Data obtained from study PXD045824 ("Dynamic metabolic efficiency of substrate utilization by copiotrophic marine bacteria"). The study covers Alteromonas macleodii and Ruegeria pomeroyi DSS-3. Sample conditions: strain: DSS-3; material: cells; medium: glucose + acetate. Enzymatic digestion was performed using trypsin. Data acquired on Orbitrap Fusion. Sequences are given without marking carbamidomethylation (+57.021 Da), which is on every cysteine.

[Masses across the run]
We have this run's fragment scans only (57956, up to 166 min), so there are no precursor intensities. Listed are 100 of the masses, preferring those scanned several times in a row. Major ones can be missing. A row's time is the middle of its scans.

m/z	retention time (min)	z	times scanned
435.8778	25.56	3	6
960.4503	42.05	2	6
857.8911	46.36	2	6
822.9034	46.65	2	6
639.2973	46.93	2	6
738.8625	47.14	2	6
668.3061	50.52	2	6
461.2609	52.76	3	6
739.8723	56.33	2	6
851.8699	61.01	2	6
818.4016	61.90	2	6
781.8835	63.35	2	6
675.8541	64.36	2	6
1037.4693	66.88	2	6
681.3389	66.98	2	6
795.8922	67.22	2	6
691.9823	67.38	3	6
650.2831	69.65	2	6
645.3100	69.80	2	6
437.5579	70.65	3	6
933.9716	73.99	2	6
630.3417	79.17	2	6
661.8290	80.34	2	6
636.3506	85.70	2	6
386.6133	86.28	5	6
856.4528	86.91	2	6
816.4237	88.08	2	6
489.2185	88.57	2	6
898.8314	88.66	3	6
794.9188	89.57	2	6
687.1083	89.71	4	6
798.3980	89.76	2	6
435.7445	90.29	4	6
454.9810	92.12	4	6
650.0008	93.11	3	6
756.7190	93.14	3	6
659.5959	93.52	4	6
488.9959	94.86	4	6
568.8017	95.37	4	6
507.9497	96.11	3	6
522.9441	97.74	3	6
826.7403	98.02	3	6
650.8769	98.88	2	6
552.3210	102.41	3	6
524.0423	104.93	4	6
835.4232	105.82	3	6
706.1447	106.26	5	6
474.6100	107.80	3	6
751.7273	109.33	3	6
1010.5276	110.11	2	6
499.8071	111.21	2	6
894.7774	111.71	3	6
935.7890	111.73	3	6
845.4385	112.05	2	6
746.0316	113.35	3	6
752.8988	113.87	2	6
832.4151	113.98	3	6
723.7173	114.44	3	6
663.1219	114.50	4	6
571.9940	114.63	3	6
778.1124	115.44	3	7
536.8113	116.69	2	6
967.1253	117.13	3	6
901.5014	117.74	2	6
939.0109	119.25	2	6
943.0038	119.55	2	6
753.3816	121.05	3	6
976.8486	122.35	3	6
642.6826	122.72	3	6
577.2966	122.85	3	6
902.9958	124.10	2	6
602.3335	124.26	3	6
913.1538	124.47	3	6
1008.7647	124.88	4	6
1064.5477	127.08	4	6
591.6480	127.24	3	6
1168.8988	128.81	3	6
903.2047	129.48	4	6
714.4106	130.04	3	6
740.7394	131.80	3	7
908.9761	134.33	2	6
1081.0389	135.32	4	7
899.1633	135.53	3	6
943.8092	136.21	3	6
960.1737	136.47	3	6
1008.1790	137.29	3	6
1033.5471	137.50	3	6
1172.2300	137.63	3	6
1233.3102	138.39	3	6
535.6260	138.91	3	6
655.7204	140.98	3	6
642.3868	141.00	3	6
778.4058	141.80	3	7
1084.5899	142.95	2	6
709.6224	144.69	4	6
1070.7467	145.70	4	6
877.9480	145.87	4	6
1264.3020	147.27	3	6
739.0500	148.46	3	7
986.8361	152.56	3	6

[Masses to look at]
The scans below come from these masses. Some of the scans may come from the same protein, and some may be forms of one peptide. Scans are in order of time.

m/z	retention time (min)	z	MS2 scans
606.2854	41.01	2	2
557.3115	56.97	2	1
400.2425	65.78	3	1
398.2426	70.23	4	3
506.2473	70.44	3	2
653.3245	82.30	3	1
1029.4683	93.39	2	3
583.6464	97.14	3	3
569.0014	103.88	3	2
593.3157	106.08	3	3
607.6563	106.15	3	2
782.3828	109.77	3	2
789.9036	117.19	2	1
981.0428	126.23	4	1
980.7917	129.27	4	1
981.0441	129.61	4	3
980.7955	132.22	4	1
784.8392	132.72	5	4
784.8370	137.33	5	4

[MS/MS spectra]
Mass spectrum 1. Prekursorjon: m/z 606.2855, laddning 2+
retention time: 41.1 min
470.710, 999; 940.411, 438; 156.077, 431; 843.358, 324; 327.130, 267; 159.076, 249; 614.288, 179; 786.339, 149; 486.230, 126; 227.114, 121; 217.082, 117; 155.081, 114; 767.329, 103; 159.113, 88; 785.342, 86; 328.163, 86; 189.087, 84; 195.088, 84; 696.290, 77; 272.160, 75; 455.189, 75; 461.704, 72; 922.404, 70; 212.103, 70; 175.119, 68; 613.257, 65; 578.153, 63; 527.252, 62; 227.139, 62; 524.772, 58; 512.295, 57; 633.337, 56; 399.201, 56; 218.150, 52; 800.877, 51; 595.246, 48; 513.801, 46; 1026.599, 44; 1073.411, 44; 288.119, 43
Leading candidate: SALPGGDGASATAH
Match probability: 0.99
Matched peaks:
155.081: internal-PG
156.077: y1
159.076: b2
212.103: internal-PGG
227.114: y2
272.160: b3
327.130: internal-PGGD
328.163: y3
399.201: y4
455.189: internal-PGGDGA
461.704: y11-H2O^2
470.710: y11^2
486.230: y5
527.252: y12^2
614.288: y7
786.339: y9
843.358: y10
922.404: y11-H2O
940.411: y11

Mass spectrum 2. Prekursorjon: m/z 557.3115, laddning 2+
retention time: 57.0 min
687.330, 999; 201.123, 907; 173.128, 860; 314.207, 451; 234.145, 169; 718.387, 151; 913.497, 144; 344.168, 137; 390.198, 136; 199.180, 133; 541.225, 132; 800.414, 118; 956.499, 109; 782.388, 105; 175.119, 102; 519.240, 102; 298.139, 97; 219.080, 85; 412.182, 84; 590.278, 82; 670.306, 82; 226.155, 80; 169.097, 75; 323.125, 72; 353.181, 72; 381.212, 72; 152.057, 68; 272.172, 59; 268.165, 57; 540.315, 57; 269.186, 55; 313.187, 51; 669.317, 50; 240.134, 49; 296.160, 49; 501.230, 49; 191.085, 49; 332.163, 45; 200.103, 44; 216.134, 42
Leading candidate: TVLIPAENEK
Match probability: 0.99
Matched peaks:
169.097: internal-PA
173.128: a2
201.123: b2
298.139: internal-PAE
314.207: b3
344.168: y6^2
390.198: y3
412.182: internal-PAEN
501.230: y4-H2O
519.240: y4
541.225: internal-PAENE
590.278: y5
669.317: y6-H2O
670.306: y6-NH3
687.330: y6
800.414: y7
913.497: y8

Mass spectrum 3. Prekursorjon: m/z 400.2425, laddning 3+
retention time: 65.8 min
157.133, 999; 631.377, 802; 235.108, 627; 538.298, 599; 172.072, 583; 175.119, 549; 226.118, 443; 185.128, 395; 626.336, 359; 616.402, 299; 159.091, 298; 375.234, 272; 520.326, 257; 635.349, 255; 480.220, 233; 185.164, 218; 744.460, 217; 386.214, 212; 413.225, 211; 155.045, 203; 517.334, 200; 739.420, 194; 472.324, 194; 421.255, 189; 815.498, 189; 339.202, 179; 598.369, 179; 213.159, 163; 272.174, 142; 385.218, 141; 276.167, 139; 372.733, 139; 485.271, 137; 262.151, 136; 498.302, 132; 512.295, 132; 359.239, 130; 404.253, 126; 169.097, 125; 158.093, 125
Leading candidate: GNVLAIGGLKEK
Match probability: 0.99
Matched peaks:
155.045: b2-NH3
172.072: b2
372.733: y7^2
404.253: y3
517.334: y4
631.377: y6
744.460: y7
815.498: y8

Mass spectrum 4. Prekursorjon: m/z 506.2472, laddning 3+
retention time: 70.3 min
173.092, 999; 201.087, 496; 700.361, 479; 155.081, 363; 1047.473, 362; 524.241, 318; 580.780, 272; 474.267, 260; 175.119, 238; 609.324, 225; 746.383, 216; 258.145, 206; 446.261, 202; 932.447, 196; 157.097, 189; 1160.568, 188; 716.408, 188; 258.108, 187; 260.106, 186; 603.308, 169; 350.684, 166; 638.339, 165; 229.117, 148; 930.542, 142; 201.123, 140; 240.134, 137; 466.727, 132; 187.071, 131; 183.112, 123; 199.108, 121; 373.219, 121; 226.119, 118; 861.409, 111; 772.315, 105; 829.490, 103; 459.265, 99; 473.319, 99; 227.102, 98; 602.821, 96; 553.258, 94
Leading candidate: AEGVLDADHYGLEK
Match probability: 0.99
Matched peaks:
157.097: internal-GV
173.092: a2
187.071: internal-EG
201.087: b2
201.123: internal-LD-CO
229.117: internal-LD
258.108: b3
258.145: y2-H2O
446.261: y4
466.727: y8^2
524.241: y9^2
580.780: y10^2
609.324: y5
746.383: y6
861.409: y7
932.447: y8
1047.473: y9
1160.568: y10
Probably mixed in: MQVTETLNEGLKR, charge 3, m/z 506.94; its peaks: y1 175.119, b2 260.106, y4 473.319, y6 716.408, y7 829.490, y8 930.542

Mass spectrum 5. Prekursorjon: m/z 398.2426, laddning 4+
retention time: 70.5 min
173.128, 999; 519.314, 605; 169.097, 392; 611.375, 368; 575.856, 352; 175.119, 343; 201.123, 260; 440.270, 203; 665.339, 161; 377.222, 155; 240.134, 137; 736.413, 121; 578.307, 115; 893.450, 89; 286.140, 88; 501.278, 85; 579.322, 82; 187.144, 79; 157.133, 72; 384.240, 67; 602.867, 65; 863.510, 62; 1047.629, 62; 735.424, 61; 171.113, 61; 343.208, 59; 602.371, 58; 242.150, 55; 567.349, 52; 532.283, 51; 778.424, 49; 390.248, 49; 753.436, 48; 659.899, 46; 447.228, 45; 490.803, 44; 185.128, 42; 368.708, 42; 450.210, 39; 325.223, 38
Leading candidate: SIAPAIGVKPPRLDR
Match probability: 0.99
Matched peaks:
157.133: internal-IA-CO
169.097: internal-AP
171.113: internal-IG
173.128: a2
175.119: y1
185.128: internal-IA
201.123: b2
240.134: internal-APA
242.150: internal-AIG
325.223: internal-VKP
368.708: y6-NH3^2
377.222: y6^2
384.240: y10^3
440.270: y12^3
490.803: y8^2
519.314: y9^2
575.856: y10^2
579.322: internal-PPRLD
602.371: y11-H2O^2
602.867: y11-NH3^2
611.375: y11^2
659.899: y12^2
735.424: y6-H2O
736.413: y6-NH3
753.436: y6

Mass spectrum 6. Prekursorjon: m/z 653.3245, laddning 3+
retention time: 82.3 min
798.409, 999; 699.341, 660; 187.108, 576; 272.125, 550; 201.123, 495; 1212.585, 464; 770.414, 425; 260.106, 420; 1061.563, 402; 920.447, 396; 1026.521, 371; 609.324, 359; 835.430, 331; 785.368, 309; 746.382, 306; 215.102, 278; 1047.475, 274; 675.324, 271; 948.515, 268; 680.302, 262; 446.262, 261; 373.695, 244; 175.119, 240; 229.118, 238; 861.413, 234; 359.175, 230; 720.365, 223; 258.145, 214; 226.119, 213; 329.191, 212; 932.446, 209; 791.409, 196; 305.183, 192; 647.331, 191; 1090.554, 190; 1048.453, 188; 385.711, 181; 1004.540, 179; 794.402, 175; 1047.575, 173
Against scan 4, this peptide measures about 441.23 Da heavier. Shared peaks include scan 4's y4, y5, y6, y7, y8 and y9. Moved by the same mass: that scan's b3 to 699.341 (b7 here).
Leading candidate: DLGRAEGVLDADHYGLEK
Match probability: 0.99
Matched peaks:
201.123: a2
229.118: b2
258.145: a3
373.695: y6^2
446.262: y4
609.324: y5
675.324: b13^2
699.341: b7
746.382: y6
770.414: a8
785.368: b15^2
798.409: b8
861.413: y7
932.446: y8
1026.521: b10
1047.475: y9
1212.585: b12
Probably mixed in: DVGIEAACALTGK, charge 2, m/z 652.83; its peaks: b2 215.102, b3 272.125, y3 305.183, y7 720.365, y8 791.409, y9 920.447, y11 1090.554

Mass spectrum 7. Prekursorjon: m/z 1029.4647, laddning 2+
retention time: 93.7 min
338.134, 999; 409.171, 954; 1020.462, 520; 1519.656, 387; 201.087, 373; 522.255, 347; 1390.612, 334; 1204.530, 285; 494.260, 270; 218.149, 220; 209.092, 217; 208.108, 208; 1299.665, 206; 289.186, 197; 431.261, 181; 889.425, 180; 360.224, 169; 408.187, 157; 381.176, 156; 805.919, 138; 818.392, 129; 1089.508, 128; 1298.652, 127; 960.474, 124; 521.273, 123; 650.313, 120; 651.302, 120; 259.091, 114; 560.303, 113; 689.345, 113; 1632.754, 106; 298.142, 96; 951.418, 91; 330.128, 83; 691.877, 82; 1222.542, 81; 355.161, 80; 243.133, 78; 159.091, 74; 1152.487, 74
Leading candidate: QPEAIEWDEAAEEEAAAAK
Match probability: 0.99
Matched peaks:
159.091: immonium W
201.087: internal-EA
208.108: b2-H2O
209.092: b2-NH3
218.149: y2
243.133: internal-IE
259.091: internal-EE
289.186: y3
298.142: internal-PEA
330.128: internal-AEE
338.134: b3-NH3
355.161: b3
360.224: y4
408.187: b4-H2O
409.171: b4-NH3
431.261: y5
521.273: b5-H2O
522.255: b5-NH3
560.303: y6
650.313: b6-H2O
651.302: b6-NH3
689.345: y7
818.392: y8
889.425: y9
951.418: b8-H2O
1020.462: precursor-H2O^2
1089.508: y11
1152.487: b10-NH3
1204.530: y12
1222.542: b11-H2O
1390.612: y13
1519.656: y14

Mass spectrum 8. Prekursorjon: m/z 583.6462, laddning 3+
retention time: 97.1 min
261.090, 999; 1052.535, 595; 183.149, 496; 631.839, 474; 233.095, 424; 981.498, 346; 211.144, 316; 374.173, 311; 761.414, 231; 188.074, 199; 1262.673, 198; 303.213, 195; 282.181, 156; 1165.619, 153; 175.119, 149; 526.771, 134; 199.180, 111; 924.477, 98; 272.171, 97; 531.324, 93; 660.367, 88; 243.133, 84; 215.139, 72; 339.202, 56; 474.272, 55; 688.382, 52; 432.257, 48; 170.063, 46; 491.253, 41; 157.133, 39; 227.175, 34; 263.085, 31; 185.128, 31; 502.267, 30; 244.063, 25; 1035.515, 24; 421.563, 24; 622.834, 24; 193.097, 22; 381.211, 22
Leading candidate: MEIIPLAGYTEVEKR
Match probability: 0.99
Matched peaks:
157.133: internal-LA-CO
175.119: y1
183.149: internal-IP-CO
185.128: internal-LA
199.180: internal-II-CO
211.144: internal-IP
215.139: internal-EI-CO
227.175: internal-II
233.095: a2
243.133: internal-EI
261.090: b2
282.181: internal-PLA
303.213: y2
339.202: internal-PLAG
374.173: b3
381.211: y6^2
432.257: y3
491.253: y8^2
502.267: internal-PLAGY
526.771: y9^2
531.324: y4
622.834: y11-H2O^2
631.839: y11^2
660.367: y5
688.382: y12^2
761.414: y6
924.477: y7
981.498: y8
1035.515: y9-NH3
1052.535: y9
1165.619: y10
1262.673: y11

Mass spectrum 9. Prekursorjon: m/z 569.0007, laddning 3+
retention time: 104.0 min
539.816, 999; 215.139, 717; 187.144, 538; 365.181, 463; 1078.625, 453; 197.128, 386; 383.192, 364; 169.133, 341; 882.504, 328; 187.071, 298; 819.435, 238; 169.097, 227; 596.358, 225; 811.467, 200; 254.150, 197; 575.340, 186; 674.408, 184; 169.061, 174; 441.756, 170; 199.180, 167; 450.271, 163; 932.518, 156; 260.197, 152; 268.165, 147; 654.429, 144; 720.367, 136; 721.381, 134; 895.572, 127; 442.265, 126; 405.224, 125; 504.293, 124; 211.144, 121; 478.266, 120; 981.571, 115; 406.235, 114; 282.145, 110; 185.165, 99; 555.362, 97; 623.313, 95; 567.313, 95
Leading candidate: EGLTIIPVAHVSEVLK
Match probability: 0.99
Matched peaks:
169.061: b2-H2O
169.133: internal-PV-CO
187.071: b2
187.144: internal-LT-CO
197.128: internal-PV
211.144: internal-IP
215.139: internal-LT
260.197: y2
268.165: internal-PVA
282.145: b3-H2O
383.192: b4-H2O
405.224: internal-PVAH
406.235: y7^2
441.756: y8^2
504.293: internal-PVAHV
539.816: y10^2
575.340: y5
596.358: y11^2
674.408: y6
811.467: y7
882.504: y8
981.571: y9
1078.625: y10

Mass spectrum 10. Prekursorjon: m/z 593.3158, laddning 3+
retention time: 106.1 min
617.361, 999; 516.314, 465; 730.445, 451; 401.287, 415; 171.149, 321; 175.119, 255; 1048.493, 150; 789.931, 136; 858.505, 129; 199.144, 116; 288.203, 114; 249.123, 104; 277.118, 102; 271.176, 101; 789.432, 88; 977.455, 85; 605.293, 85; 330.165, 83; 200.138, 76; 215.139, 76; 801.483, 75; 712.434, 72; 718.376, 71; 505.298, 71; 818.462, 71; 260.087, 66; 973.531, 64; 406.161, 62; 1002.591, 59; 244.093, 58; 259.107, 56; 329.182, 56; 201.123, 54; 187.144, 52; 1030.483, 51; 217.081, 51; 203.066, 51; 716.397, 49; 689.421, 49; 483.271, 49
Leading candidate: AKEFELSDGALTDIIR
Match probability: 0.99
Matched peaks:
175.119: y1
187.144: internal-LT-CO
200.138: b2
201.123: internal-LS
203.066: internal-SD
215.139: internal-LT
217.081: internal-TD
244.093: internal-DGA
249.123: internal-EF-CO
259.107: internal-EF-H2O
260.087: internal-SDG
271.176: y2-NH3
277.118: internal-EF
288.203: y2
329.182: b3
330.165: internal-ELS
401.287: y3
406.161: internal-EFE
516.314: y4
605.293: b5
617.361: y5
712.434: y6-H2O
718.376: b6
730.445: y6
801.483: y7
858.505: y8
973.531: y9
977.455: b9
1030.483: b10-H2O
1048.493: b10

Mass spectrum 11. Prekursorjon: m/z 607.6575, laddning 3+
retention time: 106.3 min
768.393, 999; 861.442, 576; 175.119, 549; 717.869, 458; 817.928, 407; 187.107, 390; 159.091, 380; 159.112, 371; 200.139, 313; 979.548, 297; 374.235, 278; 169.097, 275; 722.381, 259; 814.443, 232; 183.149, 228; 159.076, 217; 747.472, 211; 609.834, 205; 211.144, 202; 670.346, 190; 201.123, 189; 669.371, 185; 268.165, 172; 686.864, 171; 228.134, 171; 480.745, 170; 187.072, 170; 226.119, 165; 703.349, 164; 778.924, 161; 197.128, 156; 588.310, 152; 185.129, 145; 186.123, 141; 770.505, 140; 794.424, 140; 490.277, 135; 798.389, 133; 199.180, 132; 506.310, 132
Leading candidate: VSVTSENLEDFLGVRR
Match probability: 0.90
Matched peaks:
159.112: a2
169.097: b2-H2O
175.119: y1
187.107: b2
200.139: internal-NL-CO
201.123: internal-VT
228.134: internal-NL
268.165: b3-H2O
374.235: y6^2
609.834: y10^2
717.869: y12^2
768.393: y13^2
817.928: y14^2
861.442: y15^2

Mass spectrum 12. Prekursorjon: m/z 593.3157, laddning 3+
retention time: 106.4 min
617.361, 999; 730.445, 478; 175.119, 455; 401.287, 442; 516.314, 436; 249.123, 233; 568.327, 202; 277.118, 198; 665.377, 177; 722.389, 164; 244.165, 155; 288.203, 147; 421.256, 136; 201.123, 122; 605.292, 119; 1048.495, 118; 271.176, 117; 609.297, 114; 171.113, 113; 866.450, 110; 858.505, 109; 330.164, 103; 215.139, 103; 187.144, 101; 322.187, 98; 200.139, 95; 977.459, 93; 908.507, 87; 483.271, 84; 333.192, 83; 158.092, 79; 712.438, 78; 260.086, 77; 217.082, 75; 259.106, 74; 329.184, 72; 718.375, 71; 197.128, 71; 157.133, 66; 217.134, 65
Same precursor as scan 10 and at about the same time. Recurring here: that scan's b10, y1, y2, y3, y4, y5, y6 and y8.
Leading candidate: AKEFELSDGALTDIIR
Match probability: 0.99
Matched peaks:
158.092: y1-NH3
175.119: y1
187.144: internal-LT-CO
197.128: internal-LT-H2O
200.139: b2
201.123: internal-LS
215.139: internal-LT
217.082: internal-TD
249.123: internal-EF-CO
259.106: internal-EF-H2O
260.086: internal-SDG
271.176: y2-NH3
277.118: internal-EF
288.203: y2
329.184: b3
330.164: internal-ELS
401.287: y3
516.314: y4
605.292: b5
617.361: y5
712.438: y6-H2O
718.375: b6
730.445: y6
858.505: y8
977.459: b9
1048.495: b10

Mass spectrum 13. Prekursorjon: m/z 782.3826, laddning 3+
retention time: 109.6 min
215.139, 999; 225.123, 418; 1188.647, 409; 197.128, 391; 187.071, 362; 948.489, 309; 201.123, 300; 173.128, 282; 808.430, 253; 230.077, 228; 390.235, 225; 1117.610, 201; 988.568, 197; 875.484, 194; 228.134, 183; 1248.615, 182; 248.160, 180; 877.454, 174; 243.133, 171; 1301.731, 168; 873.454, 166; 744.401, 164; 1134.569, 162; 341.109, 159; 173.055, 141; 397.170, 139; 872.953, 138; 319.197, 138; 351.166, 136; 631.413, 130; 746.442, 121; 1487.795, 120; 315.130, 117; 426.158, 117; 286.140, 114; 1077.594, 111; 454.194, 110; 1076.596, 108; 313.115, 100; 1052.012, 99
Leading candidate: ELGDGEEGAGEIAELEDKIAATK
Match probability: 0.99
Matched peaks:
173.055: internal-GD
187.071: internal-GE
215.139: a2
225.123: b2-H2O
230.077: internal-GDG
243.133: b2
248.160: y2
286.140: internal-LGD
315.130: internal-EGAG
319.197: y3
390.235: y4
397.170: b4-H2O
454.194: b5-H2O
631.413: y6
744.401: y14^2
746.442: y7
808.430: y16^2
872.953: y17^2
873.454: y17^2 iso1
875.484: y8
988.568: y9
1052.012: y21^2
1117.610: y10
1188.647: y11
1301.731: y12
1487.795: y14
Probably mixed in: TVINWAQNAEIFR, charge 2, m/z 781.41; its peaks: b2 201.123, y7 877.454, y8 948.489, y9 1134.569, y10 1248.615

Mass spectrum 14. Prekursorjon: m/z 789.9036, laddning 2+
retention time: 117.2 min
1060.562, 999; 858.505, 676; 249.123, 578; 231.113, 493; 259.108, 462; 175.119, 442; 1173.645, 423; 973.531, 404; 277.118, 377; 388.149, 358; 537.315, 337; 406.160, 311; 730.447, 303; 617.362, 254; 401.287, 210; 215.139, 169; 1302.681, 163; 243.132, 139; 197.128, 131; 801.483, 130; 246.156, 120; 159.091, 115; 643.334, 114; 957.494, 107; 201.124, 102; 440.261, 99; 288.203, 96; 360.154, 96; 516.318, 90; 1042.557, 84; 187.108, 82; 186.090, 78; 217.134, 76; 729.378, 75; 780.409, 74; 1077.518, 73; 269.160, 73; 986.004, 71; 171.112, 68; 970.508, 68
Relative to scan 12, this peptide measures about 199.13 Da lighter. The peaks in common include that scan's y1, y2, y3, y4, y5, y6 and y8. Shifted by that mass: that scan's b5 to 406.160 (b3 here).
Leading candidate: EFELSDGALTDIIR
Match probability: 0.99
Matched peaks:
175.119: y1
197.128: internal-LT-H2O
201.124: internal-LS
215.139: internal-LT
243.132: internal-EL
249.123: a2
259.108: b2-H2O
277.118: b2
288.203: y2
388.149: b3-H2O
401.287: y3
406.160: b3
516.318: y4
617.362: y5
643.334: y12-NH3^2
730.447: y6
801.483: y7
858.505: y8
973.531: y9
1042.557: y10-H2O
1060.562: y10
1173.645: y11
1302.681: y12

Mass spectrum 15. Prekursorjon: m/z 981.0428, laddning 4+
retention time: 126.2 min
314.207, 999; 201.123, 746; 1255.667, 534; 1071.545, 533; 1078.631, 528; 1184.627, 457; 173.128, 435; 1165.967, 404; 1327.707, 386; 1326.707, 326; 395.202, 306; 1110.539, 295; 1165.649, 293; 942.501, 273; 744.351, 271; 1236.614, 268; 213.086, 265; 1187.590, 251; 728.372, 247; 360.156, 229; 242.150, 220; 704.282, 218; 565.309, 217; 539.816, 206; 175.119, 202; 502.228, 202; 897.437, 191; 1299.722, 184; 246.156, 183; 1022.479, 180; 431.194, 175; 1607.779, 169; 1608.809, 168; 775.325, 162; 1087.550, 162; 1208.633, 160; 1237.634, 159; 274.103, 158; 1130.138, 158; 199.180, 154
Leading candidate: TVLIPAENEKDLPEIPDN[Deamidated]VKEGLTIIPVAHVSEVLK
Match probability: 0.50
Matched peaks:
173.128: a2
201.123: b2
314.207: b3
395.202: internal-AHVS
539.816: y10^2
1078.631: y10
1130.138: y21^2
1299.722: y24^2

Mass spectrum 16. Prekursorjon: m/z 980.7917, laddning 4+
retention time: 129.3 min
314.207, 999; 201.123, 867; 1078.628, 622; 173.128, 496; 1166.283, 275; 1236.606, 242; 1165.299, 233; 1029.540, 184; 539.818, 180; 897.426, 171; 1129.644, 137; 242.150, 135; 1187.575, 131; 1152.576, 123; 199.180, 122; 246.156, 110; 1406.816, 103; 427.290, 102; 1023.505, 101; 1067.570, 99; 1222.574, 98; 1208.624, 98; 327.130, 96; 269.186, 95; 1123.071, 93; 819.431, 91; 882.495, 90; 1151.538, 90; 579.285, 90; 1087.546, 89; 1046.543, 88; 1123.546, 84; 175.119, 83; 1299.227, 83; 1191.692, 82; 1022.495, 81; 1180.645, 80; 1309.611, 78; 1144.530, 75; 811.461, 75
Against scan 9, this peptide measures about 2215.16 Da heavier. Shared peaks include that scan's y7, y8, y10 and y10^2.
Leading candidate: TVLIPAENEKDLPEIPDNVKEGLTIIPVAHVSEVLK
Match probability: 0.90
Matched peaks:
173.128: a2
201.123: b2
314.207: b3
327.130: internal-PDN
427.290: b4
539.818: y10^2
811.461: y7
882.495: y8
1078.628: y10
1129.644: y21^2
1165.299: y32^3
1191.692: y11
1299.227: y24^2

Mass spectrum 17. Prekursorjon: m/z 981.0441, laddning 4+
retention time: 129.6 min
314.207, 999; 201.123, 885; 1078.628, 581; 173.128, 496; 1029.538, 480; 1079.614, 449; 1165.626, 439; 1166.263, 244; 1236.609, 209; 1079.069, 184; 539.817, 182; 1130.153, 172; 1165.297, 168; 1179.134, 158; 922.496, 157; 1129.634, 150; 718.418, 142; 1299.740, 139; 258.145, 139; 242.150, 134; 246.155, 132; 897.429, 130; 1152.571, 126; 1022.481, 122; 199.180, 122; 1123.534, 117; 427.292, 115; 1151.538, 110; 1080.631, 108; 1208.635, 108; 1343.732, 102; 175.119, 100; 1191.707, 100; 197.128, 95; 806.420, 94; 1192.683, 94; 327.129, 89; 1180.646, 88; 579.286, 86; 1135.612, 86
Leading candidate: TVLIPAENEKDLPEIPDNVKEGLTIIPVAHVSEVLK as its M+1 isotope
Match probability: 0.30
Close rivals: TVLIPAENEKDLPEIPDN[Deamidated]VKEGLTIIPVAHVSEVLK (prob. 0.15); TVLIPAEN[Deamidated]EKDLPEIPDNVKEGLTIIPVAHVSEVLK (prob. 0.10)
Matched peaks (first sequence):
173.128: a2
197.128: internal-PV
201.123: b2
258.145: internal-EK
314.207: b3
327.129: internal-PDN
427.292: b4
539.817: y10^2
1078.628: y10
1129.634: y21^2
1165.297: y32^3
1165.626: y32^3 iso1
1191.707: y11

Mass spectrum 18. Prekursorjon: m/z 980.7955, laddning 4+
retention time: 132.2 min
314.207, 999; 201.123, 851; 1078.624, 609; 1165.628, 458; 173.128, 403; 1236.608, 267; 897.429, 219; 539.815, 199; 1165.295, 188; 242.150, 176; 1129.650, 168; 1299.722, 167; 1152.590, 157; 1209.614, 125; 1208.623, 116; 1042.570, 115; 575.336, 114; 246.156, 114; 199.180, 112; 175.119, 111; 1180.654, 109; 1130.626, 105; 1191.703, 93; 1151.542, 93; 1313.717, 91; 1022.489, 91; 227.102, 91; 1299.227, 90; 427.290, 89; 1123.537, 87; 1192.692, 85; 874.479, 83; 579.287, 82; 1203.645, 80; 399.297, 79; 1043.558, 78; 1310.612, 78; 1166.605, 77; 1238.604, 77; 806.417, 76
The same precursor as scan 16, but 3 min later. Shared peaks include that scan's b2, b3, b4, y10, y10^2, y11, y24^2 and y32^3.
Leading candidate: TVLIPAENEKDLPEIPDNVKEGLTIIPVAHVSEVLK
Match probability: 0.60
Matched peaks:
173.128: a2
201.123: b2
227.102: internal-PE
314.207: b3
399.297: a4
427.290: b4
539.815: y10^2
575.336: y5
1078.624: y10
1165.295: y32^3
1165.628: y32^3 iso1
1191.703: y11
1299.227: y24^2
1299.722: y24^2 iso1

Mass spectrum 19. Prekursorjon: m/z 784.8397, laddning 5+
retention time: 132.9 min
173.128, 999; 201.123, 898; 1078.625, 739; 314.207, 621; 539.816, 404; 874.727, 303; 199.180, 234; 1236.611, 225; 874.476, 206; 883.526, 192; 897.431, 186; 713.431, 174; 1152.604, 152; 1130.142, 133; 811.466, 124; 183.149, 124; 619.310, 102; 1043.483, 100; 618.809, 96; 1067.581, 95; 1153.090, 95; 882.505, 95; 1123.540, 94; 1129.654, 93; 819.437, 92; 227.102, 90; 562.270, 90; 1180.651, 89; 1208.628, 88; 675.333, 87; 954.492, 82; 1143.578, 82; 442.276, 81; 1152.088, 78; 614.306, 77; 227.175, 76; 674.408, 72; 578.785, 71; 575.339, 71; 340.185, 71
Same neutral mass as scan 16, at another charge, but 4 min later. The peaks in common include that scan's b2, b3, y7, y8, y10 and y10^2.
Leading candidate: TVLIPAENEKDLPEIPDNVKEGLTIIPVAHVSEVLK
Match probability: 0.60
Matched peaks:
173.128: a2
199.180: internal-LI-CO
201.123: b2
227.102: internal-PE
227.175: internal-LI
314.207: b3
340.185: internal-LPE
539.816: y10^2
575.339: y5
674.408: y6
811.466: y7
882.505: y8
1078.625: y10

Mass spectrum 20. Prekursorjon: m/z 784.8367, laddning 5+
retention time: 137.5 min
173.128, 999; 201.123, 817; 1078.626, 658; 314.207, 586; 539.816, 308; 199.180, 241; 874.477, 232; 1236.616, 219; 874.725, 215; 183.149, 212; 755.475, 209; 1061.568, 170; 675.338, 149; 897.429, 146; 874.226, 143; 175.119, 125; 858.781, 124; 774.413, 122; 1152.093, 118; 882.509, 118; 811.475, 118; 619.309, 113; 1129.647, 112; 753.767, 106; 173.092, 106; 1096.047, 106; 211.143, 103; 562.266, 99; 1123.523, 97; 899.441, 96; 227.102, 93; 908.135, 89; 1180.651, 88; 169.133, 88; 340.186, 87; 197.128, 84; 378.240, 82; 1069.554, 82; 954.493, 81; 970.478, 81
The same neutral mass as scan 16, at another charge, but 8 min later. The peaks in common include scan 16's b2, b3, y7, y8, y10, y10^2 and y21^2.
Leading candidate: TVLIPAENEKDLPEIPDNVKEGLTIIPVAHVSEVLK
Match probability: 0.60
Matched peaks:
169.133: internal-PV-CO
173.128: a2
183.149: internal-IP-CO
197.128: internal-PV
201.123: b2
211.143: internal-IP
227.102: internal-PE
314.207: b3
340.186: internal-LPE
539.816: y10^2
811.475: y7
882.509: y8
1078.626: y10
1129.647: y21^2

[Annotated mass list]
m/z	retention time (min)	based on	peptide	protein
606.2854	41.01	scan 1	SALPGGDGASATAH	lon
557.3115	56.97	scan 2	TVLIPAENEK	lon
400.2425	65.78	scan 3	GNVLAIGGLKEK	lon
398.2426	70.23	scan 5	SIAPAIGVKPPRLDR	lon
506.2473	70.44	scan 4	AEGVLDADHYGLEK	lon
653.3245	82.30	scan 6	DLGRAEGVLDADHYGLEK	lon
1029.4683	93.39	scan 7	QPEAIEWDEAAEEEAAAAK	lon
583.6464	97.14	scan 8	MEIIPLAGYTEVEKR	lon
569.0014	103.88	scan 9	EGLTIIPVAHVSEVLK	lon
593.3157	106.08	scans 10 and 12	AKEFELSDGALTDIIR	lon
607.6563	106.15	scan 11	VSVTSENLEDFLGVRR	lon
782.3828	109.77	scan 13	ELGDGEEGAGEIAELEDKIAATK	lon
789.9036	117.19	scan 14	EFELSDGALTDIIR	lon
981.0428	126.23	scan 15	TVLIPAENEKDLPEIPDN[Deamidated]VKEGLTIIPVAHVSEVLK (only a guess)	lon, if the peptide is right
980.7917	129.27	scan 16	TVLIPAENEKDLPEIPDNVKEGLTIIPVAHVSEVLK	lon
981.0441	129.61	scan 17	TVLIPAENEKDLPEIPDNVKEGLTIIPVAHVSEVLK as its M+1 isotope (only a guess)	lon, if the peptide is right
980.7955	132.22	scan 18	TVLIPAENEKDLPEIPDNVKEGLTIIPVAHVSEVLK (uncertain)	lon, if the peptide is right
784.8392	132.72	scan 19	TVLIPAENEKDLPEIPDNVKEGLTIIPVAHVSEVLK (uncertain)	lon, if the peptide is right
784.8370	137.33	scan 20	TVLIPAENEKDLPEIPDNVKEGLTIIPVAHVSEVLK (uncertain)	lon, if the peptide is right

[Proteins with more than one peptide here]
- Scans 1, 2, 3, 4, 5, 6, 7, 8, 9, 10, 11, 12, 13, 14 and 16: 14 peptides of Lon protease (lon, Q5LQ83). These scans cover residues 238-260, 310-327, 483-497, 516-531, 565-580, 644-658, 708-719, 730-765 and 771-803 of its 803 residues. Scans 15, 17, 18, 19 and 20 may belong here too.